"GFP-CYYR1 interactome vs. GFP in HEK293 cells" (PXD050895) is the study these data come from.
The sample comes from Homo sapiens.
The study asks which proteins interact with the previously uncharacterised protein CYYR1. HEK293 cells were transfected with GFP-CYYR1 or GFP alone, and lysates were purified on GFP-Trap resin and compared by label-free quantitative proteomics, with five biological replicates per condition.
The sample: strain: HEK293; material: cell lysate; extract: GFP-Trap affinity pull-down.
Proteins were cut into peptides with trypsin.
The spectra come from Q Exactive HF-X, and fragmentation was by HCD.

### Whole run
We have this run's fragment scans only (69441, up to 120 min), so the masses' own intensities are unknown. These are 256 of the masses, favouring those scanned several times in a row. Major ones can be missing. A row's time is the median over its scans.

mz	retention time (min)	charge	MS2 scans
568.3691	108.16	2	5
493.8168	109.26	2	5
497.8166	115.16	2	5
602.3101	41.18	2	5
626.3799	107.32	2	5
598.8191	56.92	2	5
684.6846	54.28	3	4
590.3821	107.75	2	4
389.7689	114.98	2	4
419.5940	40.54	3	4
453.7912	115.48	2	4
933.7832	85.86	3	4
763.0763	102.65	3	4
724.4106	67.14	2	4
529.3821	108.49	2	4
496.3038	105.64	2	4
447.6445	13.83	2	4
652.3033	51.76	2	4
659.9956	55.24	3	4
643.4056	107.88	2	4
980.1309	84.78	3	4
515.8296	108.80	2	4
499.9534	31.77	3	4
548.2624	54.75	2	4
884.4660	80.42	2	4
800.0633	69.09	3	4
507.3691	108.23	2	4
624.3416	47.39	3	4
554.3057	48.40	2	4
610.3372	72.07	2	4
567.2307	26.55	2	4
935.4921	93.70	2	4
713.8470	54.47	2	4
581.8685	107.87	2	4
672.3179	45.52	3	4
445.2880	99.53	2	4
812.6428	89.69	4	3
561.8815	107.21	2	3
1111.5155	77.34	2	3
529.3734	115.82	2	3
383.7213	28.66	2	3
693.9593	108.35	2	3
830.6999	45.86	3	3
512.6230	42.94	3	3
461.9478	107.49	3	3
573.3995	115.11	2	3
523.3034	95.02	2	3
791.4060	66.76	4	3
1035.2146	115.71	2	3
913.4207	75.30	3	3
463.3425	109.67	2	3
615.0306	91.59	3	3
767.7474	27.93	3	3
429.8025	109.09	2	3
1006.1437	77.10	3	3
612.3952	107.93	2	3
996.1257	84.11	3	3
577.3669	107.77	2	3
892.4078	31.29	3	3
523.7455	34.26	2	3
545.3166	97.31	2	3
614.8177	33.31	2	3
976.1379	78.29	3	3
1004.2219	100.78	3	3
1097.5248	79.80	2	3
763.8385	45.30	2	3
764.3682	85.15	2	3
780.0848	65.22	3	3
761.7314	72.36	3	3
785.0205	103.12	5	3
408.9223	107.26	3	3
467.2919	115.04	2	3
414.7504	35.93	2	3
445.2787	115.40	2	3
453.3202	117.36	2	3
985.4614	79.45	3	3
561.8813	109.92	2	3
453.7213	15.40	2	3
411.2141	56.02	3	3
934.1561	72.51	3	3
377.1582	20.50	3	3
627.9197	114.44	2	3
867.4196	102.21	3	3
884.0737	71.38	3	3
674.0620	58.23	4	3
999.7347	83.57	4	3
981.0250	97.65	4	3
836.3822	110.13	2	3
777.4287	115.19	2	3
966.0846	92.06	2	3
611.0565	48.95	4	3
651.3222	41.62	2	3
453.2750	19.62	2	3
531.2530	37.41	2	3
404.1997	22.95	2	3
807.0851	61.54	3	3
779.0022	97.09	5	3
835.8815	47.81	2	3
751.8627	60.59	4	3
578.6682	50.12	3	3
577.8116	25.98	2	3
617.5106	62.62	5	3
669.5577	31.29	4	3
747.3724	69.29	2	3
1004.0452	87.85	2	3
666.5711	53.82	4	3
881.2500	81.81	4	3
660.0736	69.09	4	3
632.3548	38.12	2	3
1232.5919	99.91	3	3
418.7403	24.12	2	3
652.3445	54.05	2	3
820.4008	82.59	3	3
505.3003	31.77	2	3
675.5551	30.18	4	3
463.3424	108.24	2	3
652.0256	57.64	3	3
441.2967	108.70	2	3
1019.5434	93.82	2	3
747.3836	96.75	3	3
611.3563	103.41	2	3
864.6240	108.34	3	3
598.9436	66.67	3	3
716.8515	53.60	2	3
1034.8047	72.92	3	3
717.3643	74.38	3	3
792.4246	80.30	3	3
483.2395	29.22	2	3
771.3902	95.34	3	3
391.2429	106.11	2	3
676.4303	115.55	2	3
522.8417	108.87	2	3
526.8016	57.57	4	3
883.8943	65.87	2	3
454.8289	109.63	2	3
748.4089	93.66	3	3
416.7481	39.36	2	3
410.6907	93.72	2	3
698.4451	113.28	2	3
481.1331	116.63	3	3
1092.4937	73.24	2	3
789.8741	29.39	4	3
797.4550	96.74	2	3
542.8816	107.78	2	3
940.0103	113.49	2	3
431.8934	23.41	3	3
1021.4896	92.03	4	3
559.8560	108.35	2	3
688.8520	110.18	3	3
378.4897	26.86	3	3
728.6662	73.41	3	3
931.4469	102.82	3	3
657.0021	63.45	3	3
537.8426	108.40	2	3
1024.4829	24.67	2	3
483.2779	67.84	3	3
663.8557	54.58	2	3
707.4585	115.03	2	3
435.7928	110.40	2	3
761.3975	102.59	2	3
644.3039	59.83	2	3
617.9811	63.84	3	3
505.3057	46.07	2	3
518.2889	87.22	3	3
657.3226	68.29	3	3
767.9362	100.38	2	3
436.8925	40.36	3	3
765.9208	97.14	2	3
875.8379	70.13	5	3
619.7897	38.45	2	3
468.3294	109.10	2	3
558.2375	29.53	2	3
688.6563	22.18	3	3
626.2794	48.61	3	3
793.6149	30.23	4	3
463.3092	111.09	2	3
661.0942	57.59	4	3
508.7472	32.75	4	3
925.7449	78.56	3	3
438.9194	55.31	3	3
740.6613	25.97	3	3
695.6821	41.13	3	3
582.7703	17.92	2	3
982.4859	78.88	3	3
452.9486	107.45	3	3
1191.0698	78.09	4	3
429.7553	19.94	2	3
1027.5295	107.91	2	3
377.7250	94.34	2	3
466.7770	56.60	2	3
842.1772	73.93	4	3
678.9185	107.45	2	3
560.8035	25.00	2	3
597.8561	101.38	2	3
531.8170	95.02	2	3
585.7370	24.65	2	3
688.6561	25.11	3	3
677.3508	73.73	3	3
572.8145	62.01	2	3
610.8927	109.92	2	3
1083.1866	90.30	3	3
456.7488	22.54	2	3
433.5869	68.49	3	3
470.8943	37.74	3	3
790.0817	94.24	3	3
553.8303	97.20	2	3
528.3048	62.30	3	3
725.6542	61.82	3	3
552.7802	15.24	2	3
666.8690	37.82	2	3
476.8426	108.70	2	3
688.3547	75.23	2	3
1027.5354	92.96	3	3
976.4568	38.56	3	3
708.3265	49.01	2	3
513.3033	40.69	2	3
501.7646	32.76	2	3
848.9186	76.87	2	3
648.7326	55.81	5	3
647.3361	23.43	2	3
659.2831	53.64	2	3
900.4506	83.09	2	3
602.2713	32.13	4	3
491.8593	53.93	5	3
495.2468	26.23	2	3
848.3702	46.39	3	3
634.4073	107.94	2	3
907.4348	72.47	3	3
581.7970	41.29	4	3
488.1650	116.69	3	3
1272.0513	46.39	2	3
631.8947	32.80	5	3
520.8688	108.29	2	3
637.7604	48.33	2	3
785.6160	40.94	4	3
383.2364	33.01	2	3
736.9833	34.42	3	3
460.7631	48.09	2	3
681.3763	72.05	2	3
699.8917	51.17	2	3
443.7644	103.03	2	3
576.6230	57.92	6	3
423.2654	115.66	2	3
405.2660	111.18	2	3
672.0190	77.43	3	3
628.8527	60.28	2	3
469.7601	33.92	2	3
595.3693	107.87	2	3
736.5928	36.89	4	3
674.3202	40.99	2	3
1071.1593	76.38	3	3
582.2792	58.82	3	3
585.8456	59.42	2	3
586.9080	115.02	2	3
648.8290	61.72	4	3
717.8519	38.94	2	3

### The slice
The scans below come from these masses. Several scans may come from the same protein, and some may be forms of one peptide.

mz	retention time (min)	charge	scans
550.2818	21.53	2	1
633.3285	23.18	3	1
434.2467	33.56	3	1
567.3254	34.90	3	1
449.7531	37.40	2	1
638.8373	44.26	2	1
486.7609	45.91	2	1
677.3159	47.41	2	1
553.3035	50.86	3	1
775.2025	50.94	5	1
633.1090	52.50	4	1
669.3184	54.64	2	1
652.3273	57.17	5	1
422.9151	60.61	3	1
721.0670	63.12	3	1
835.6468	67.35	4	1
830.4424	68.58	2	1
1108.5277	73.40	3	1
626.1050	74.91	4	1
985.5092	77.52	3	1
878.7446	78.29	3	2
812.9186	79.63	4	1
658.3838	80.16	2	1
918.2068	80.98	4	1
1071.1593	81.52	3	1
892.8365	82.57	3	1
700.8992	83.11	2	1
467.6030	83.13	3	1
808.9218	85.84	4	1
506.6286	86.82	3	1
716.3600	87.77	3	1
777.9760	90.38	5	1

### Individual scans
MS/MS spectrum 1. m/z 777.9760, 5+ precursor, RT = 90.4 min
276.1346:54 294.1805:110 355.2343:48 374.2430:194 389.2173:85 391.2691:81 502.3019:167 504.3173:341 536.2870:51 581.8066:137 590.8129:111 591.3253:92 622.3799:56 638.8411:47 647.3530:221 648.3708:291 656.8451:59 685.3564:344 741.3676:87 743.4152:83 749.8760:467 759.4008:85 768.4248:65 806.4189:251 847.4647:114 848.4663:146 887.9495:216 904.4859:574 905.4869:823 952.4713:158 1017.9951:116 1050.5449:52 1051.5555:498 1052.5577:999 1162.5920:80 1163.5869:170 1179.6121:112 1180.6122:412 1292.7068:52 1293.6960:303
Peak labels:
y11(2+) 656.8451
y12(2+) +G 685.3564
y13(2+) +E 749.8760
y14(2+) +L 806.4189
y15(2+) +Y 887.9495
y16(2+) +E 952.4713
y17(2+) +M 1017.9951
y10-H2O(2+) 590.8129
y13-NH3(2+) 741.3676
Proposed peptides:
* SVLGGDCLLKFSLDVCEAMEYLEGNNFVHRDLAAR picked at isotope +1: 0.60
Source protein: Tyrosine-protein kinase CSK (CSK, P41240), if the peptide is right

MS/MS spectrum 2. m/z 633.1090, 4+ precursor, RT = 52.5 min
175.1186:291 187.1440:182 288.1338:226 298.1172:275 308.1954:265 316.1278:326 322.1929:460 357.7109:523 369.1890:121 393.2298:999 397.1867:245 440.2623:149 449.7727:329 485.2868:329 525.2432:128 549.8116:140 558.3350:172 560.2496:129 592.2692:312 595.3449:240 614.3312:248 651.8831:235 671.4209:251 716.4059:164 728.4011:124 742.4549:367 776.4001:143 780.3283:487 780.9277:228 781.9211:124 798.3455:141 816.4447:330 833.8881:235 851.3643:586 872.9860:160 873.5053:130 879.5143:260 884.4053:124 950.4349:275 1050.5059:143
Peak labels:
y1 +R 175.1186
y5 558.3350
y6 +L 671.4209
y7 +A 742.4549
y8 +H 879.5143
y8(2+) 440.2623
y12(2+) 595.3449
y13(2+) +L 651.8831
y14(2+) +E 716.4059
y15(2+) +E 780.9277
y16(2+) +A 816.4447
y17(2+) +L 872.9860
b5(2+) 322.1929
b6(2+) +A 357.7109
b7(2+) +A 393.2298
b8(2+) +L 449.7727
b9(2+) +A 485.2868
b10(2+) +E 549.8116
b11(2+) +E 614.3312
Proposed peptides:
* HRLVHAALAEELGGPVHALAIQAR: 0.99
Source protein: BolA-like protein 1 (BOLA1, Q9Y3E2)

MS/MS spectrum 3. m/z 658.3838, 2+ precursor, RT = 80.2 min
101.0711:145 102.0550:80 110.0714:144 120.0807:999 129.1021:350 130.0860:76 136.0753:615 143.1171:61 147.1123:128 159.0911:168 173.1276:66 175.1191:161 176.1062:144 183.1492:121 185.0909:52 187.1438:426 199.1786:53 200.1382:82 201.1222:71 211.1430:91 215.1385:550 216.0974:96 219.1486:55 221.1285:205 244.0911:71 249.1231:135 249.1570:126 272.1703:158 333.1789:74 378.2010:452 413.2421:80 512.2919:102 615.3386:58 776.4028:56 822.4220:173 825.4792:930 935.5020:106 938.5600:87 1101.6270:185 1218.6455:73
Peak labels:
y1 +R 175.1191
y2 +P 272.1703
y5 +LTE 615.3386
y7 +PI 825.4792
y7(2+) 413.2421
y8 +I 938.5600
y9 +Y 1101.6270
b2 +TL 215.1385
b3 +Y 378.2010
a2 187.1438
internal-IP-CO 183.1492
internal-IP 211.1430
E immonium 102.0550
Y immonium 136.0753
Proposed peptides:
* TLYIPILTEPR: 0.99
Source protein: LysM and putative peptidoglycan-binding domain-containing protein 1 (LYSMD1, Q96S90)

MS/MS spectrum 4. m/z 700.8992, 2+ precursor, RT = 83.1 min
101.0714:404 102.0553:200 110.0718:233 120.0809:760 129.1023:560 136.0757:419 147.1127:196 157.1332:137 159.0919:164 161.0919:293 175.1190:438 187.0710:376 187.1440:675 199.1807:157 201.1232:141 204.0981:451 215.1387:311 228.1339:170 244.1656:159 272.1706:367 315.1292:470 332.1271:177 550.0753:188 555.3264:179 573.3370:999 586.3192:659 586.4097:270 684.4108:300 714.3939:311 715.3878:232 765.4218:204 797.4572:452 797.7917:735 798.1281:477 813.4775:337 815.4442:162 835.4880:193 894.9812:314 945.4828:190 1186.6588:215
Peak labels:
y1 +K 147.1127
y2 +P 244.1656
y11 1186.6588
b2 +TI 215.1387
y1-H2O 129.1023
a2 187.1440
Proposed peptides:
* TIADIIRTCLGPK: 0.90
Source protein: T-complex protein 1 subunit gamma (CCT3, P49368)

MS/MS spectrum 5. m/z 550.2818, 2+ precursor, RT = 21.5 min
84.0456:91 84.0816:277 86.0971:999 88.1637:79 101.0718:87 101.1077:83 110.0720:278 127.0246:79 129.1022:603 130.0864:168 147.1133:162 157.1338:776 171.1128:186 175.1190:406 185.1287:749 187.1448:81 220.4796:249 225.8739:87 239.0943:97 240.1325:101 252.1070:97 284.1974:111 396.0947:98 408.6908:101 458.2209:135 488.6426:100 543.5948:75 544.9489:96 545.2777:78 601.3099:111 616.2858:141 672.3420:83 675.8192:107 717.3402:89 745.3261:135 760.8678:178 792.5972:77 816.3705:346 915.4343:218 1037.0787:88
Peak labels:
y1 +K 147.1133
y5 616.2858
y6 +E 745.3261
y7 +A 816.3705
y7(2+) 408.6908
y8 +V 915.4343
y8(2+) 458.2209
b2 +AL 185.1287
b3 +V 284.1974
y1-H2O 129.1022
y1-NH3 130.0864
a2 157.1338
internal-VA 171.1128
E-H2O immonium 84.0456
K-NH3 immonium 84.0816
L/I immonium 86.0971
K immonium 101.1077
H immonium 110.0720
Proposed peptides:
* ALVAESHNMK: 0.99
Source protein: RNA polymerase-associated protein RTF1 homolog (RTF1, Q92541)

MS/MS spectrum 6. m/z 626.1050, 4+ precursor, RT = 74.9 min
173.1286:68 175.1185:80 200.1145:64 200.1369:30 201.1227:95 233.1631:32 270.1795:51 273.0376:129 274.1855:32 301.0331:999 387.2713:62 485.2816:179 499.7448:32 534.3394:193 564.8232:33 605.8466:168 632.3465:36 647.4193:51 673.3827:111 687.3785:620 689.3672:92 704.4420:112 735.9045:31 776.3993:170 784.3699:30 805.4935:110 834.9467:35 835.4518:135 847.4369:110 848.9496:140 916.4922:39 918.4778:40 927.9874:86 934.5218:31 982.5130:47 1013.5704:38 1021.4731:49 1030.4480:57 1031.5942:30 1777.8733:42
Peak labels:
y1 +R 175.1185
y2 +V 274.1855
y3 +L 387.2713
y4 +F 534.3394
y5 +L 647.4193
y6 +G 704.4420
y7 +T 805.4935
y8 +E 934.5218
y9 +P 1031.5942
y10(2+) +P 564.8232
b10(2+) 605.8466
b11(2+) +Y 687.3785
b12(2+) +P 735.9045
b14(2+) +PE 848.9496
b16(2+) +TG 927.9874
y9-H2O 1013.5704
Proposed peptides:
* ITREQAERLLYPPETGLFLVR: 0.99
Source protein: Tyrosine-protein kinase CSK (CSK, P41240)

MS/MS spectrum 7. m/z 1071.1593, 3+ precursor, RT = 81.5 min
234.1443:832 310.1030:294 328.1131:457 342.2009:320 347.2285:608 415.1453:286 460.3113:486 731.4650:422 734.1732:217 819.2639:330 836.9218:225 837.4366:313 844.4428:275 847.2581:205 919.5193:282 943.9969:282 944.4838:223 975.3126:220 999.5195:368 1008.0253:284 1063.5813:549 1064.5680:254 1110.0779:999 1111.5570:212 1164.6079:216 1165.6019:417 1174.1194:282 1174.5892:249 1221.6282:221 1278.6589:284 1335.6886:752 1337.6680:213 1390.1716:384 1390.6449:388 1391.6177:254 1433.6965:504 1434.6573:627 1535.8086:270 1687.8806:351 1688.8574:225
Peak labels:
y2 +SK 234.1443
y3 +I 347.2285
y4 +L 460.3113
y7 +GTL 731.4650
y9 +GM 919.5193
y11 +GS 1063.5813
y14 +GGT 1278.6589
y15 +G 1335.6886
y17 +SL 1535.8086
y18 +H(ox) 1688.8574
y28(2+) 1390.1716
y29(2+) +S 1433.6965
b3-H2O 328.1131
b4-H2O 415.1453
Proposed peptides:
* ESESCD(-h2o)CLQGFQLTH(ox)SLGGGTGSGMGTLLISK: 0.40
Source protein: Tubulin beta-2A chain (TUBB2A, Q13885) (or a close relative), if the peptide is right

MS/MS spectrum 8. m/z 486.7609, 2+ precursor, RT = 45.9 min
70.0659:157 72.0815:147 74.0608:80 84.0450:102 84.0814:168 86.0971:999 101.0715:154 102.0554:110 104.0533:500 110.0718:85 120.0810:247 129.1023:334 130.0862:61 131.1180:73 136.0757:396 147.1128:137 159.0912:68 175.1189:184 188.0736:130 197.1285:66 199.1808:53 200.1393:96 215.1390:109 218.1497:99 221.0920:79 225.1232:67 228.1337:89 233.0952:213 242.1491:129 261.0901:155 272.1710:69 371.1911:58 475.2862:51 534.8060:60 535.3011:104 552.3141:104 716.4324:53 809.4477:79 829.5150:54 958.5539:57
Peak labels:
y1 +R 175.1189
y4 +YTL 552.3141
y7 +GSI 809.4477
b2 +YG 221.0920
T immonium 74.0608
L/I immonium 86.0971
Y immonium 136.0757
Proposed peptides:
* YGSIYTLR: 0.98
Source protein: Kelch domain-containing protein 9 (KLHDC9, Q8NEP7)
Further peaks fit a co-eluting peptide: MELQEIQLKEAK/3 at m/z 487.27, with y1 147.1128, y2 218.1497, b2 261.0901, y4 475.2862, y6 716.4324, y7 829.5150, y8 958.5539

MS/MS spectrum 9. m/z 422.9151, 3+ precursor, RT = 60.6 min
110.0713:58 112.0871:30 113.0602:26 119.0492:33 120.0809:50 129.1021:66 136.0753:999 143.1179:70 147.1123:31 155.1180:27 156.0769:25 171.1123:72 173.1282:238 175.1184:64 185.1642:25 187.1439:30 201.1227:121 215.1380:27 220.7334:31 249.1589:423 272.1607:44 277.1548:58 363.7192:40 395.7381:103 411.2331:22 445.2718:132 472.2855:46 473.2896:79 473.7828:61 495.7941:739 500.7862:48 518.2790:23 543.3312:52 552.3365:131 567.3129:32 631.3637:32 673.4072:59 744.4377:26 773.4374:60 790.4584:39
Peak labels:
y1 +R 175.1184
y7 790.4584
y7(2+) 395.7381
y8(2+) +V 445.2718
y9(2+) +T 495.7941
y10(2+) +L 552.3365
b2 +YL 277.1548
y4-NH3 518.2790
y5-NH3 631.3637
y7-NH3 773.4374
y10-H2O(2+) 543.3312
a2 249.1589
internal-VA-CO 143.1179
internal-VA 171.1123
internal-TV-CO 173.1282
internal-LT-CO 187.1439
internal-TV 201.1227
internal-LT 215.1380
internal-TVA 272.1607
R-NH3 immonium 112.0871
F immonium 120.0809
Y immonium 136.0753
Proposed peptides:
* YLTVAAIFRGR: 0.99
Source protein: Tubulin beta-2A chain (TUBB2A, Q13885) (or a close relative)

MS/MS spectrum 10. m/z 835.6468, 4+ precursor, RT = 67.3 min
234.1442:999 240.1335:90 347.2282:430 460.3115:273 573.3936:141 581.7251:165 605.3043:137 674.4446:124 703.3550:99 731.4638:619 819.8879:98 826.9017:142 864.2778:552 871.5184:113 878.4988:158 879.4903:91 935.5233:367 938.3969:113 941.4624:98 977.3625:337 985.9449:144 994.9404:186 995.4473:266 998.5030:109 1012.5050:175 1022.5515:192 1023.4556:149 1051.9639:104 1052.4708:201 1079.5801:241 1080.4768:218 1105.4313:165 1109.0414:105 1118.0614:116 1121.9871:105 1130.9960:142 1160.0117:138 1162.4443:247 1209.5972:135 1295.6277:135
Peak labels:
y2 +SK 234.1442
y3 +I 347.2282
y4 +L 460.3115
y5 +L 573.3936
y6 +T 674.4446
y7 +G 731.4638
y8 +M(ox) 878.4988
y9 +G 935.5233
y10 +S 1022.5515
y11 +G 1079.5801
y23(2+) 1118.0614
b2 +KE(-h2o) 240.1335
b8 864.2778
b9 +L 977.3625
b10 +Q 1105.4313
b11 +G 1162.4443
b11(2+) 581.7251
b17(2+) 938.3969
b18(2+) +L 994.9404
b19(2+) +G 1023.4556
b20(2+) +G 1051.9639
b21(2+) +G 1080.4768
b22(2+) +T 1130.9960
y9-CH4SO 871.5184
b18-H2O(2+) 985.9449
b22-H2O(2+) 1121.9871
b18(2+) 13C 995.4473
b20(2+) 13C 1052.4708
Proposed peptides:
* KE(-h2o)SESCDCLQGFQLTHSLGGGTGSGM(ox)GTLLISK: 0.30
* KESESCD(-h2o)CLQGFQLTHSLGGGTGSGM(ox)GTLLISK: 0.15
* KESE(-h2o)SCDCLQGFQLTHSLGGGTGSGM(ox)GTLLISK: 0.15
* KES(-h2o)ESCDCLQGFQLTHSLGGGTGSGM(ox)GTLLISK: 0.15
The fragments leave the site open.
Source protein: Tubulin beta-2A chain (TUBB2A, Q13885) (or a close relative), if the peptide is right

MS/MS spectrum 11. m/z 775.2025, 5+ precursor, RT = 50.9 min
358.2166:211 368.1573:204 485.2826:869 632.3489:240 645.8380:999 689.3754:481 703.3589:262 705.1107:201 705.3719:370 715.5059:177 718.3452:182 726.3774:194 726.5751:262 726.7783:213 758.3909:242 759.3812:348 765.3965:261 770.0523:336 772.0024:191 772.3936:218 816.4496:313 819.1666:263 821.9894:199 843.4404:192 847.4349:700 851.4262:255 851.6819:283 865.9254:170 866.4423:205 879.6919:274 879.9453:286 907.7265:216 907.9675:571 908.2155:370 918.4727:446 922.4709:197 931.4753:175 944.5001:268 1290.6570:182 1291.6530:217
Peak labels:
y6 703.3589
y7 +L 816.4496
y8 +Q 944.5001
y16(2+) 918.4727
y33(5+) 726.3774
b3 +LML 358.2166
b13-H2O(2+) 689.3754
y33(5+) 13C 726.5751
y33(5+) 13C2 726.7783
Proposed peptides:
* LMLLEKDVNPGGKEETPGQRPAVTETHQLAELNEK: 0.60
Source protein: Serine/arginine repetitive matrix protein 2 (SRRM2, Q9UQ35), if the peptide is right

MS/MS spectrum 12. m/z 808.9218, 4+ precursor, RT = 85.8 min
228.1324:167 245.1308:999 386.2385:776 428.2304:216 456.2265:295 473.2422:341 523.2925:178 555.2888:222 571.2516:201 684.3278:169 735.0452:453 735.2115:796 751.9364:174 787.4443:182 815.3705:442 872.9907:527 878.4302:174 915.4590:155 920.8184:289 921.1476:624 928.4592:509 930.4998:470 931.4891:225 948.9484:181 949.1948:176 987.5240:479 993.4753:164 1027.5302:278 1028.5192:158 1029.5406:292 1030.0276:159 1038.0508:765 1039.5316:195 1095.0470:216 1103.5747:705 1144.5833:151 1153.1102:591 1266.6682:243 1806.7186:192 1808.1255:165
Peak labels:
y4 386.2385
y5 +H 523.2925
y13(2+) 751.9364
y16(2+) +GNA 872.9907
y17(2+) +D 930.4998
y18(2+) +N 987.5240
y19(2+) +T 1038.0508
y20(2+) +M 1103.5747
y21(2+) +V 1153.1102
y24(2+) +GGI 1266.6682
y26(3+) +PM 920.8184
b2 +ML 245.1308
b4 +LD 473.2422
b8 815.3705
b9 +I 928.4592
b10 +V 1027.5302
y20-NH3(2+) 1095.0470
y21-NH3(2+) 1144.5833
internal-QV 228.1324
internal-PMGGI 456.2265
y26(3+) 13C 921.1476
Proposed peptides:
* MLLDPMGGIVMTNDGNAILREIQVQHPAAK: 0.90
Source protein: T-complex protein 1 subunit gamma (CCT3, P49368)

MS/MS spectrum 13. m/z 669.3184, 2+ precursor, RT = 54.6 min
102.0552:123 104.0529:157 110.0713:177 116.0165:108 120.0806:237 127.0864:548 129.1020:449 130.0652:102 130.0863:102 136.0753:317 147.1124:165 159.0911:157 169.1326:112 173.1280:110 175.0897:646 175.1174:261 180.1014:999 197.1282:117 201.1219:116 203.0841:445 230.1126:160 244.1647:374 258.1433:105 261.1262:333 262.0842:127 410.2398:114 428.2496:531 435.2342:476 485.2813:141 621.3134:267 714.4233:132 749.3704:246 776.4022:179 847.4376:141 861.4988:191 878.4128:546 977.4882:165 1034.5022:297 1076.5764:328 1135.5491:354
Peak labels:
y1 +R 175.1174
y3 +PY 435.2342
y4 +W 621.3134
y5 +Q 749.3704
y6 +E 878.4128
y7 +V 977.4882
y8 +G 1034.5022
y9 +T 1135.5491
b2 +AM 203.0841
a2 175.0897
internal-TGV 258.1433
E immonium 102.0552
M immonium 104.0529
Y immonium 136.0753
W immonium 159.0911
Proposed peptides:
* AMTGVEQWPYR: 0.99
Source protein: T-complex protein 1 subunit gamma (CCT3, P49368)

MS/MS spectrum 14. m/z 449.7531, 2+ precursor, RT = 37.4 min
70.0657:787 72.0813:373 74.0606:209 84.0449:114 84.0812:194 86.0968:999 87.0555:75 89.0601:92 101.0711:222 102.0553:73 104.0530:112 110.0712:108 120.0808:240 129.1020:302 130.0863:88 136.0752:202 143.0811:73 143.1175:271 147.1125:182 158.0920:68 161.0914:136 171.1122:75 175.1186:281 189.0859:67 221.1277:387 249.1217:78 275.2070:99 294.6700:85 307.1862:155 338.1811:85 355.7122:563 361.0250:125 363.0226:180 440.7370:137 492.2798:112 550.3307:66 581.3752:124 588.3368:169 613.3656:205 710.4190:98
Peak labels:
y1 +R 175.1186
y5 613.3656
y5(2+) 307.1862
y6 +P 710.4190
y6(2+) 355.7122
b2 +TS 189.0859
y1-NH3 158.0920
a1 74.0606
a2 161.0914
P immonium 70.0657
L/I immonium 86.0968
Proposed peptides:
* TSPPLLDR: 0.85
Source protein: Serine/arginine repetitive matrix protein 2 (SRRM2, Q9UQ35)

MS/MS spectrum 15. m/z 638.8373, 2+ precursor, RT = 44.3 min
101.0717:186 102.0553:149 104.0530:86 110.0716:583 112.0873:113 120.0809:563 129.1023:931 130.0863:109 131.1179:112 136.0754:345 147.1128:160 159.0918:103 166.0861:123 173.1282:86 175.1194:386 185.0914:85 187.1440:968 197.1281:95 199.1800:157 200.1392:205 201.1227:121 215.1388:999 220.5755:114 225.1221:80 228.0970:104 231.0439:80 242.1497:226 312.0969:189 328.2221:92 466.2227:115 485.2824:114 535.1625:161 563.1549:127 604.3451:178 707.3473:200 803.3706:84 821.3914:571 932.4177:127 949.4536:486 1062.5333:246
Peak labels:
y1 +R 175.1194
y6 604.3451
y7 +C 707.3473
y8 +N 821.3914
y9 +Q 949.4536
y10 +I 1062.5333
b2 +TL 215.1388
b3 +I 328.2221
y8-H2O 803.3706
y9-NH3 932.4177
y9-H2O(2+) 466.2227
b2-H2O 197.1281
a2 187.1440
internal-IQ 242.1497
Q immonium 101.0717
R-NH3 immonium 112.0873
Proposed peptides:
* TLIQNCGASTIR: 0.99
Source protein: T-complex protein 1 subunit gamma (CCT3, P49368)

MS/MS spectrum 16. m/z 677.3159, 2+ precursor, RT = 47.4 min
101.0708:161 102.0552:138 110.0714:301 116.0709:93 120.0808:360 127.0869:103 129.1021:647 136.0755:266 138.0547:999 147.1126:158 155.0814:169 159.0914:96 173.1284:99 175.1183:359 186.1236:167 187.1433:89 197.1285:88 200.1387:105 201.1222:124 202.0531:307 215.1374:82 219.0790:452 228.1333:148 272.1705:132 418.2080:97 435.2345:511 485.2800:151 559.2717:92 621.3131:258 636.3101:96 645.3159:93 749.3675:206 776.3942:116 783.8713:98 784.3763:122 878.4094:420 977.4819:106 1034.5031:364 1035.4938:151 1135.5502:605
Against scan 13, the neutral mass is about 16.00 Da heavier. Shared peaks include that scan's y1, y3, y4, y5, y6, y7, y8 and y9. Moved by the same mass: that scan's b2 to 219.0790.
Peak labels:
y1 +R 175.1183
y3 +PY 435.2345
y4 +W 621.3131
y5 +Q 749.3675
y6 +E 878.4094
y7 +V 977.4819
y8 +G 1034.5031
y9 +T 1135.5502
b2 +AM(ox) 219.0790
y3-NH3 418.2080
y9-H2O(2+) 559.2717
b2-CH4SO 155.0814
parent-CH4SO(2+) 645.3159
Q immonium 101.0708
E immonium 102.0552
Y immonium 136.0755
W immonium 159.0914
Proposed peptides:
* AM(ox)TGVEQWPYR: 0.99
Source protein: T-complex protein 1 subunit gamma (CCT3, P49368)

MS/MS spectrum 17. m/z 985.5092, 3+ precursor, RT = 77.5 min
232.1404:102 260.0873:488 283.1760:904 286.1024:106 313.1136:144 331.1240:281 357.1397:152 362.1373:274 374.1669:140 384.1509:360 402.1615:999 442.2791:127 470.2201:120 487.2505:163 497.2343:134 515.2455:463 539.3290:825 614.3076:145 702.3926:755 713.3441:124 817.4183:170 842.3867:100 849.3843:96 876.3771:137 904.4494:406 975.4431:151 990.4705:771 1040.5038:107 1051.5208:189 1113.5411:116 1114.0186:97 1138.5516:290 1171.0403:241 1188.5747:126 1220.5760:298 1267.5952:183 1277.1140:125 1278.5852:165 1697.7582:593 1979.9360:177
Peak labels: -
Proposed peptides: no confident match
A peptide near this m/z would explain some peaks: SGDAAIVDM(ox)VPGKPMCVESFSDYPPLGR/3 at m/z 985.46, with y2 232.1404, b3 260.0873, b4 331.1240, b5 402.1615, y4 442.2791, b6 515.2455, y5 539.3290, y6 702.3926, y7 817.4183, b9 876.3771, y8 904.4494, b10 975.4431, y9 1051.5208, y10 1138.5516, y11 1267.5952, y15 1697.7582, y18 1979.9360

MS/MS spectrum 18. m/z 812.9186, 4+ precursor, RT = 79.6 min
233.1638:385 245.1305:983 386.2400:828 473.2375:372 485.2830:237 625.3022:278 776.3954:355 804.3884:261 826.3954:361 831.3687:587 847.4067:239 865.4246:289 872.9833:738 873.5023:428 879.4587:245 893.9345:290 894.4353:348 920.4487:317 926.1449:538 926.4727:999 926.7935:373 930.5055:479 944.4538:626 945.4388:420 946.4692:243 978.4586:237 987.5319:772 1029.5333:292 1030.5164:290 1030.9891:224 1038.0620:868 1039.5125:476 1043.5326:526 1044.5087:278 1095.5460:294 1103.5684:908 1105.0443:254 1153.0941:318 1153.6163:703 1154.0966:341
Compared with scan 12, the neutral mass is about 15.99 Da heavier. Shared peaks include that scan's b4, y4, y16(2+), y17(2+), y18(2+), y19(2+), y20(2+) and y21(2+). Moved by the same mass, divided by the ion's charge: that scan's b8 to 831.3687, b9 to 944.4538, b10 to 1043.5326, y26(3+) to 926.1449.
Peak labels:
y4 386.2400
y16(2+) 872.9833
y17(2+) +D 930.5055
y18(2+) +N 987.5319
y19(2+) +T 1038.0620
y20(2+) +M 1103.5684
y21(2+) +V 1153.0941
y26(3+) 926.1449
b2 +ML 245.1305
b4 +LD 473.2375
b8 831.3687
b9 +I 944.4538
b10 +V 1043.5326
y19-NH3(2+) 1029.5333
y26(3+) 13C 926.4727
Proposed peptides:
* MLLDPM(ox)GGIVMTNDGNAILREIQVQHPAAK: 0.90
Source protein: T-complex protein 1 subunit gamma (CCT3, P49368)

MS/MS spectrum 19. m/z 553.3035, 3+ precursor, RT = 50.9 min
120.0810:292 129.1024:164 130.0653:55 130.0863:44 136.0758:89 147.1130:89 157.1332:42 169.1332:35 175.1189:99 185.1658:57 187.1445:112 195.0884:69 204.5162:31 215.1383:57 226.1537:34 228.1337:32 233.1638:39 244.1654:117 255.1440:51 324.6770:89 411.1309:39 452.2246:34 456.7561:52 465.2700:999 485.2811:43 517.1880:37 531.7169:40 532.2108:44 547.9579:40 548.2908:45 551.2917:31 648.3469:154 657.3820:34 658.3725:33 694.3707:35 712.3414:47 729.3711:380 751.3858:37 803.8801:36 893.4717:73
Peak labels:
y1 +R 175.1189
y8(2+) 465.2700
y12(2+) 694.3707
b7 729.3711
y2-NH3 255.1440
y8-NH3(2+) 456.7561
b7-NH3 712.3414
F immonium 120.0810
Proposed peptides:
* RGGMIVDPLRSGFPR: 0.60
Source protein: Proteasome inhibitor PI31 subunit (PSMF1, Q92530), if the peptide is right

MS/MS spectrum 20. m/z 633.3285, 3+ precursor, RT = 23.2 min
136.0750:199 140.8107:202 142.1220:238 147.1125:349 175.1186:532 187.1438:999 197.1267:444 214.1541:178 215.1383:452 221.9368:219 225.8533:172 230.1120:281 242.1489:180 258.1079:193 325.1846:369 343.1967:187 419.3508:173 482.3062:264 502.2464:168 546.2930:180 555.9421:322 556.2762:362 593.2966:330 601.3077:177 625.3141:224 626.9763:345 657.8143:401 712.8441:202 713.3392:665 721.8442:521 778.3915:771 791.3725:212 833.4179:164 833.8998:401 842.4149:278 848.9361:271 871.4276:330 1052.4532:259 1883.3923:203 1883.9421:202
Peak labels:
y1 +R 175.1186
y4 +NKE 546.2930
y7 +TSH 871.4276
y10(2+) +SQV 593.2966
y11(2+) +E 657.8143
y12(2+) +Q 721.8442
y13(2+) +I 778.3915
y14(2+) +Q 842.4149
b2 +LT 215.1383
b3 +Q 343.1967
y12-H2O(2+) 712.8441
y12-NH3(2+) 713.3392
y14-H2O(2+) 833.4179
y14-NH3(2+) 833.8998
b2-H2O 197.1267
b3-H2O 325.1846
a2 187.1438
internal-QI-CO 214.1541
internal-TQ 230.1120
internal-QI 242.1489
internal-QE 258.1079
Proposed peptides:
* LTQIQESQVTSHNKER: 0.99
Source protein: RNA polymerase-associated protein RTF1 homolog (RTF1, Q92541)

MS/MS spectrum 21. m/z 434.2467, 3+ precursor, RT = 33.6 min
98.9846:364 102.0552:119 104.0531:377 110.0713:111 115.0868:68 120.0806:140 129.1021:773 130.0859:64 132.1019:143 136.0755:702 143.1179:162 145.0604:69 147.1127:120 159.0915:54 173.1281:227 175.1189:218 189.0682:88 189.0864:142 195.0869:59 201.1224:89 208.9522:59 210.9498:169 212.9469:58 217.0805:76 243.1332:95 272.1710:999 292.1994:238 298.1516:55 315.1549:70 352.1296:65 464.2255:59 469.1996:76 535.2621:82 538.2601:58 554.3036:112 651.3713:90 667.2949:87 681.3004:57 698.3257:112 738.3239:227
Peak labels:
y1 +L 132.1019
b2 +SG 145.0604
y2-H2O 243.1332
E immonium 102.0552
W immonium 159.0915
Proposed peptides:
* SGKKPIDWKEL: 0.60
Source protein: Uracil-DNA glycosylase (UNG, P13051), if the peptide is right

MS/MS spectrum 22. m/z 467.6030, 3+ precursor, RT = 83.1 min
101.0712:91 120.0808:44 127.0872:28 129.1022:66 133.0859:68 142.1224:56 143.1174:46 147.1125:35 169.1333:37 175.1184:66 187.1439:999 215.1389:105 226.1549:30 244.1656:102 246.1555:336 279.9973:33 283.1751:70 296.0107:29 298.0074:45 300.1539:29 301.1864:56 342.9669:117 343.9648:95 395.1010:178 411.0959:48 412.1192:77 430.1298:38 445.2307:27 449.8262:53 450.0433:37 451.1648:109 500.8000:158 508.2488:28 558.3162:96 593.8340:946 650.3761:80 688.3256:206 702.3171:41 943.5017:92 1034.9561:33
The same neutral mass as scan 4, in a different charge state and at about the same time. Recurring here: that scan's b2, y1 and y2.
Peak labels:
y1 +K 147.1125
y2 +P 244.1656
y3 +G 301.1864
y9(2+) 500.8000
y10(2+) +D 558.3162
y11(2+) +A 593.8340
y12(2+) +I 650.3761
b2 +TI 215.1389
y1-H2O 129.1022
y2-H2O 226.1549
y3-H2O 283.1751
a2 187.1439
internal-IAD 300.1539
Proposed peptides:
* TIADIIRTCLGPK: 0.99
Source protein: T-complex protein 1 subunit gamma (CCT3, P49368)

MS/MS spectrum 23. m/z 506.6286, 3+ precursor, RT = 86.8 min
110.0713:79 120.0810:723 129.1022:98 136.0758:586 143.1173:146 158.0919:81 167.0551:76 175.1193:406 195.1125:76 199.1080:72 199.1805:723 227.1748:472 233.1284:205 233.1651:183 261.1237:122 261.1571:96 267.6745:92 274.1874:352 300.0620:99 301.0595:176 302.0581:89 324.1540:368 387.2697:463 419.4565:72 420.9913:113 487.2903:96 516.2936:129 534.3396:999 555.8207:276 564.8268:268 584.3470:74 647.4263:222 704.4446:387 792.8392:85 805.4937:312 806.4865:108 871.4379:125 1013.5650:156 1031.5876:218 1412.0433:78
Compared with scan 6, the neutral mass is about 983.53 Da lighter. The peaks in common include scan 6's y2, y3, y4, y5, y6, y7, y9 and y10(2+).
Peak labels:
y1 +R 175.1193
y2 +V 274.1874
y3 +L 387.2697
y4 +F 534.3396
y4(2+) 267.6745
y5 +L 647.4263
y6 +G 704.4446
y7 +T 805.4937
y9 +PE 1031.5876
y9(2+) 516.2936
y10(2+) +P 564.8268
b2 +LL 227.1748
b4 +YP 487.2903
b5 +P 584.3470
y1-NH3 158.0919
y9-H2O 1013.5650
y10-H2O(2+) 555.8207
a2 199.1805
internal-PP 195.1125
internal-YP-CO 233.1284
internal-LF-CO 233.1651
internal-YP 261.1237
internal-LF 261.1571
internal-PPE 324.1540
F immonium 120.0810
Y immonium 136.0758
Proposed peptides:
* LLYPPETGLFLVR: 0.99
Source protein: Tyrosine-protein kinase CSK (CSK, P41240)

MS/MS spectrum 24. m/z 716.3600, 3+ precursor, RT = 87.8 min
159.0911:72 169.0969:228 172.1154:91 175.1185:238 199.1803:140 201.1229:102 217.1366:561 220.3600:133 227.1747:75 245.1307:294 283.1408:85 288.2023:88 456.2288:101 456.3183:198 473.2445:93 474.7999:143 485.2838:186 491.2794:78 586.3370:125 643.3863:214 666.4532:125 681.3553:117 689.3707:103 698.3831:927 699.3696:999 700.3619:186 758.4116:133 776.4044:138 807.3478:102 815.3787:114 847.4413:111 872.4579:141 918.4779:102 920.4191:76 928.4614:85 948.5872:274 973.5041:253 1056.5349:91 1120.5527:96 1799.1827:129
Compared with scan 12, this peptide measures about 1085.60 Da lighter. Shared peaks include that scan's b2, b4, b8 and b9.
Peak labels:
y1 +R 175.1185
y2 +L 288.2023
y6 643.3863
y7 +D 758.4116
y8 +N 872.4579
y9 +T 973.5041
b2 +ML 245.1307
b4 +LD 473.2445
b8 815.3787
b9 +I 928.4614
y10-CH4SO 1056.5349
a2 217.1366
internal-PMGGI 456.2288
Proposed peptides:
* MLLDPMGGIVM(ox)TNDGNAILR: 0.99
Source protein: T-complex protein 1 subunit gamma (CCT3, P49368)
Further peaks fit a co-eluting peptide: TSSTDLSDIPALPANPIPVIK/3 at m/z 717.06, with y4 456.3183, y6 666.4532, b9 920.4191, y9 948.5872

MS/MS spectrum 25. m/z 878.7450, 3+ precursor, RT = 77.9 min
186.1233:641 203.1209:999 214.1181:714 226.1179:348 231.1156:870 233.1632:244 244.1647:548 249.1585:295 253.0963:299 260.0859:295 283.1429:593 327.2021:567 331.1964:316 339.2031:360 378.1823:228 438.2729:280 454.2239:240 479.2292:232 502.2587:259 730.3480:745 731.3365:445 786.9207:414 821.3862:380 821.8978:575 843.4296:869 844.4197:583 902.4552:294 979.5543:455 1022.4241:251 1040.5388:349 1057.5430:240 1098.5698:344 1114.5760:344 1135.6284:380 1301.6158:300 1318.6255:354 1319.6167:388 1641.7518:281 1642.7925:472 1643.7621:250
Peak labels: -
Proposed peptides: none found

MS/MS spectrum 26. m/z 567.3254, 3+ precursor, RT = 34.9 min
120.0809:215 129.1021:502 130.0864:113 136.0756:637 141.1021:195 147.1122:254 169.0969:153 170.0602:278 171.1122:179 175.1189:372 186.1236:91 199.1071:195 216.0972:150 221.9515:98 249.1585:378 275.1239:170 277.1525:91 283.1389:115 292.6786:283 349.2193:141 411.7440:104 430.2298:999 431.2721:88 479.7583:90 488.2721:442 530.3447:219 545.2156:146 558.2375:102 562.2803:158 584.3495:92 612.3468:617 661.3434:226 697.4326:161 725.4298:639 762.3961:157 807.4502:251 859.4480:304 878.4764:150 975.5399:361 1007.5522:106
Peak labels:
y1 +R 175.1189
y3 +QK 431.2721
y4 +V 530.3447
y6 +NY 807.4502
y7 +A 878.4764
y8 +P 975.5399
y8(2+) 488.2721
b6 612.3468
b7 +I 725.4298
b8(2+) +P 411.7440
b10 +AN 1007.5522
y8-NH3(2+) 479.7583
a2 129.1021
a6 584.3495
a7 697.4326
internal-PA-CO 141.1021
internal-PA 169.0969
internal-GI 171.1122
internal-PAN 283.1389
Y immonium 136.0756
Proposed peptides:
* VGREGIIPANYVQKR: 0.99
Source protein: Tyrosine-protein kinase CSK (CSK, P41240)

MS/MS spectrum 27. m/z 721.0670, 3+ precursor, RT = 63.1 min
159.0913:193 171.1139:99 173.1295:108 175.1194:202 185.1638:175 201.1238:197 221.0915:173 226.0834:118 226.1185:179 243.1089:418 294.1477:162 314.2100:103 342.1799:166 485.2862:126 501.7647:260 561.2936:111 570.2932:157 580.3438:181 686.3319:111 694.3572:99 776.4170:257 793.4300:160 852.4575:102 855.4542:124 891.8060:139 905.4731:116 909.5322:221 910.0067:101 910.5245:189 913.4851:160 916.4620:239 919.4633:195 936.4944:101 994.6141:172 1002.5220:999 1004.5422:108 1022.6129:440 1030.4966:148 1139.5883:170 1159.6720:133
Peak labels:
y1 +R 175.1194
y7 776.4170
y8 +E 905.4731
y9 +P 1002.5220
y9(2+) 501.7647
y10 +H 1139.5883
y10(2+) 570.2932
b8 909.5322
b9 +I 1022.6129
b10 +H 1159.6720
b10(2+) 580.3438
y10-H2O(2+) 561.2936
a9 994.6141
internal-LS-CO 173.1295
internal-LS 201.1238
W immonium 159.0913
Proposed peptides:
* GRIPVLSWIHPESQATITR: 0.90
Source protein: Phosphatidylinositol-3,5-bisphosphate 3-phosphatase MTMR2 (MTMR2, Q13614)

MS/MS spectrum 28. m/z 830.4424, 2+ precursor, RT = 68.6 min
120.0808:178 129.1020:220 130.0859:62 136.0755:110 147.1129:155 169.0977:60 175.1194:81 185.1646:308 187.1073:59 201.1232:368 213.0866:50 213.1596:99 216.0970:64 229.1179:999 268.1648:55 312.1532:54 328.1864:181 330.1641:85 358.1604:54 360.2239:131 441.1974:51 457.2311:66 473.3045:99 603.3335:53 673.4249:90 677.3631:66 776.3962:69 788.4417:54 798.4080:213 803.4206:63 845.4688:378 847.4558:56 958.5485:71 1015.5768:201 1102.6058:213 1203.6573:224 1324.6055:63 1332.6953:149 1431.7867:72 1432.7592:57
Peak labels:
y1 +K 147.1129
y3 +NV 360.2239
y4 +L 473.3045
y6 +SL 673.4249
y7 +D 788.4417
y8 +G 845.4688
y9 +I 958.5485
y10 +G 1015.5768
y11 +S 1102.6058
y12 +T 1203.6573
y13 +E 1332.6953
y14 +V 1431.7867
b2 +VE 229.1179
b3 +V 328.1864
b4 +E 457.2311
y1-H2O 129.1020
y1-NH3 130.0859
a2 201.1232
internal-VET-H2O 312.1532
internal-VET 330.1641
internal-EVE 358.1604
Proposed peptides:
* VEVETSGIGDSLLNVK: 0.99
Source protein: Zinc finger CCCH domain-containing protein 11A (ZC3H11A, O75152)

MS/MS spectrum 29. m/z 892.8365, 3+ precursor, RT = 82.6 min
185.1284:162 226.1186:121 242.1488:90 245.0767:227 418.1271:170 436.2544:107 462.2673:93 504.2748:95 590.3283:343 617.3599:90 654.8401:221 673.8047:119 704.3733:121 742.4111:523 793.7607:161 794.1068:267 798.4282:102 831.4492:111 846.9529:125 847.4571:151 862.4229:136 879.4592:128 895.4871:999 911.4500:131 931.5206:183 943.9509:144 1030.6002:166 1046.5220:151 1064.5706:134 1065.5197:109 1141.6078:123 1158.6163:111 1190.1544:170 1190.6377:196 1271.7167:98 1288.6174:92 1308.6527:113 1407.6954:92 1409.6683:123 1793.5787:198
Peak labels:
y15(2+) 798.4282
y16(2+) +P 846.9529
y17(2+) +P 895.4871
y20(2+) +PLQ 1064.5706
y22(2+) +GP 1141.6078
y23(2+) +P 1190.1544
y23(3+) 793.7607
b2 +AL 185.1284
internal-PPLQ 436.2544
internal-PGPPL 462.2673
y16(2+) 13C 847.4571
Proposed peptides:
* ALLPGPPLQPPPPAPVLLYDQGGGRR: 0.90
Source protein: Dual specificity protein phosphatase 9 (DUSP9, Q99956)

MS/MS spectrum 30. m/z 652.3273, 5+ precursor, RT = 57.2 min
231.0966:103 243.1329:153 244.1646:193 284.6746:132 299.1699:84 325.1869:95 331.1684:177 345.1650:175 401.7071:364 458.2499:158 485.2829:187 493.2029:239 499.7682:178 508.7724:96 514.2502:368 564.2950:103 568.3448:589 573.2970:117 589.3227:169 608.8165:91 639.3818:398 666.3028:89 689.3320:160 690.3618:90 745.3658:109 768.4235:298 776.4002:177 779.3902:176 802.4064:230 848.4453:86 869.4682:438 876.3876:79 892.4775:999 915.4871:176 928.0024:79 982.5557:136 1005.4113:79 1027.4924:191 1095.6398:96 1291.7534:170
Peak labels:
y5 689.3320
y5(2+) 345.1650
y9 1027.4924
y9(2+) 514.2502
b2 +LE 243.1329
Proposed peptides:
* LEEALSPEVLELRNESGGHAVPPGSETHFR: 0.60
Source protein: BolA-like protein 1 (BOLA1, Q9Y3E2), if the peptide is right
Further peaks fit a co-eluting peptide: VAPEEHPVLLTEAPLNPK/3 at m/z 652.03, with y2 244.1646, y5 568.3448, y6 639.3818, y7 768.4235, y8 869.4682, y9 982.5557, y10 1095.6398, y12 1291.7534

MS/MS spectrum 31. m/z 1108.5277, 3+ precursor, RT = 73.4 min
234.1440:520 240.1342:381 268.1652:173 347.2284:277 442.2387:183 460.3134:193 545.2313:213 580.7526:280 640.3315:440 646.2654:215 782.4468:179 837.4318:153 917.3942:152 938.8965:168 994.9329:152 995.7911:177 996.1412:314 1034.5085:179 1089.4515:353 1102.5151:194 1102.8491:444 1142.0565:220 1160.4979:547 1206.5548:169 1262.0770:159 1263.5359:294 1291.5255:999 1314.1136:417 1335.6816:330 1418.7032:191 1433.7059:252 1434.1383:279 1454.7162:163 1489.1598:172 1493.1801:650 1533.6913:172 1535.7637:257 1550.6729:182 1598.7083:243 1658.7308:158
Peak labels: -
Proposed peptides: unknown

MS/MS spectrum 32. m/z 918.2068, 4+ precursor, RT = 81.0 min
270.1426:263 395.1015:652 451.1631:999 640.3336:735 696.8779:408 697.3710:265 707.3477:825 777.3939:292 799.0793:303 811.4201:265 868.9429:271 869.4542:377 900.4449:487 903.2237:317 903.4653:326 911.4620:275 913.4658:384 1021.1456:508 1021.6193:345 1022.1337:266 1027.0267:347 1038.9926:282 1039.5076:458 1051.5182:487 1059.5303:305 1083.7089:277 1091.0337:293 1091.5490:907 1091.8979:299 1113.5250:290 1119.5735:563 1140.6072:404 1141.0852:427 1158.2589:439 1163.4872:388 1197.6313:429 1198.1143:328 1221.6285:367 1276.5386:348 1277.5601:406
Peak labels:
y5 707.3477
y8 +TKD 1051.5182
y10 +AV 1221.6285
y21(2+) 1197.6313
b10 1163.4872
b11 +L 1276.5386
y20-NH3(2+) 1140.6072
Proposed peptides:
* YNFHGTAEQDLPFCKGDVLTIVAVTKDPNWYK: 0.60
Source protein: Tyrosine-protein kinase CSK (CSK, P41240), if the peptide is right

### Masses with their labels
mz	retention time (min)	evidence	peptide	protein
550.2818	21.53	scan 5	ALVAESHNMK	RTF1
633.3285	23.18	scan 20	LTQIQESQVTSHNKER	RTF1
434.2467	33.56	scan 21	SGKKPIDWKEL (uncertain)	UNG, if the peptide is right
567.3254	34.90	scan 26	VGREGIIPANYVQKR	CSK
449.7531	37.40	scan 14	TSPPLLDR	SRRM2
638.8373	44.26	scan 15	TLIQNCGASTIR	CCT3
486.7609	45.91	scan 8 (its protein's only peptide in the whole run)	YGSIYTLR	KLHDC9 (rests on one peptide)
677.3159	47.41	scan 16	AM(ox)TGVEQWPYR	CCT3
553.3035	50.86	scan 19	RGGMIVDPLRSGFPR (uncertain)	PSMF1, if the peptide is right
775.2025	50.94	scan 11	LMLLEKDVNPGGKEETPGQRPAVTETHQLAELNEK (uncertain)	SRRM2, if the peptide is right
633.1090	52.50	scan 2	HRLVHAALAEELGGPVHALAIQAR	BOLA1
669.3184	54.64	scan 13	AMTGVEQWPYR	CCT3
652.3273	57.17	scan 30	LEEALSPEVLELRNESGGHAVPPGSETHFR (uncertain)	BOLA1, if the peptide is right
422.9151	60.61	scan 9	YLTVAAIFRGR	TUBB2A (or a close relative)
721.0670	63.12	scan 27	GRIPVLSWIHPESQATITR	MTMR2
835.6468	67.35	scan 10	KE(-h2o)SESCDCLQGFQLTHSLGGGTGSGM(ox)GTLLISK (only a guess)	TUBB2A (or a close relative), if the peptide is right
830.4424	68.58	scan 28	VEVETSGIGDSLLNVK	ZC3H11A
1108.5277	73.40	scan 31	unknown	-
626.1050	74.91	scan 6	ITREQAERLLYPPETGLFLVR	CSK
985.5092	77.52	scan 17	unknown	-
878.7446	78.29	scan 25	unknown	-
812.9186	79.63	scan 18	MLLDPM(ox)GGIVMTNDGNAILREIQVQHPAAK	CCT3
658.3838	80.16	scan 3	TLYIPILTEPR	LYSMD1
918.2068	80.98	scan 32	YNFHGTAEQDLPFCKGDVLTIVAVTKDPNWYK (uncertain)	CSK, if the peptide is right
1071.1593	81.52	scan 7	ESESCD(-h2o)CLQGFQLTH(ox)SLGGGTGSGMGTLLISK (only a guess)	TUBB2A (or a close relative), if the peptide is right
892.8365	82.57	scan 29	ALLPGPPLQPPPPAPVLLYDQGGGRR	DUSP9
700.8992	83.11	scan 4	TIADIIRTCLGPK	CCT3
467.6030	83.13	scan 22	TIADIIRTCLGPK	CCT3
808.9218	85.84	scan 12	MLLDPMGGIVMTNDGNAILREIQVQHPAAK	CCT3
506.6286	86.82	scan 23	LLYPPETGLFLVR	CSK
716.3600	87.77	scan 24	MLLDPMGGIVM(ox)TNDGNAILR	CCT3
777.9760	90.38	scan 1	SVLGGDCLLKFSLDVCEAMEYLEGNNFVHRDLAAR picked at isotope +1 (uncertain)	CSK, if the peptide is right

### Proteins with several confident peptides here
- Scans 4, 12, 13, 15, 16, 18, 22 and 24: 5 peptides of T-complex protein 1 subunit gamma (CCT3, P49368). These scans cover residues 32-44, 49-78, 428-438 and 450-461 of its 545 residues.
- Scans 5 and 20: 2 peptides of RNA polymerase-associated protein RTF1 homolog (RTF1, Q92541). These scans cover residues 252-267 and 578-587 of its 710 residues.
- Scans 6, 23 and 26: 3 peptides of Tyrosine-protein kinase CSK (CSK, P41240). These scans cover residues 54-68 and 87-107 of its 450 residues. Scans 1 and 32 may belong here too.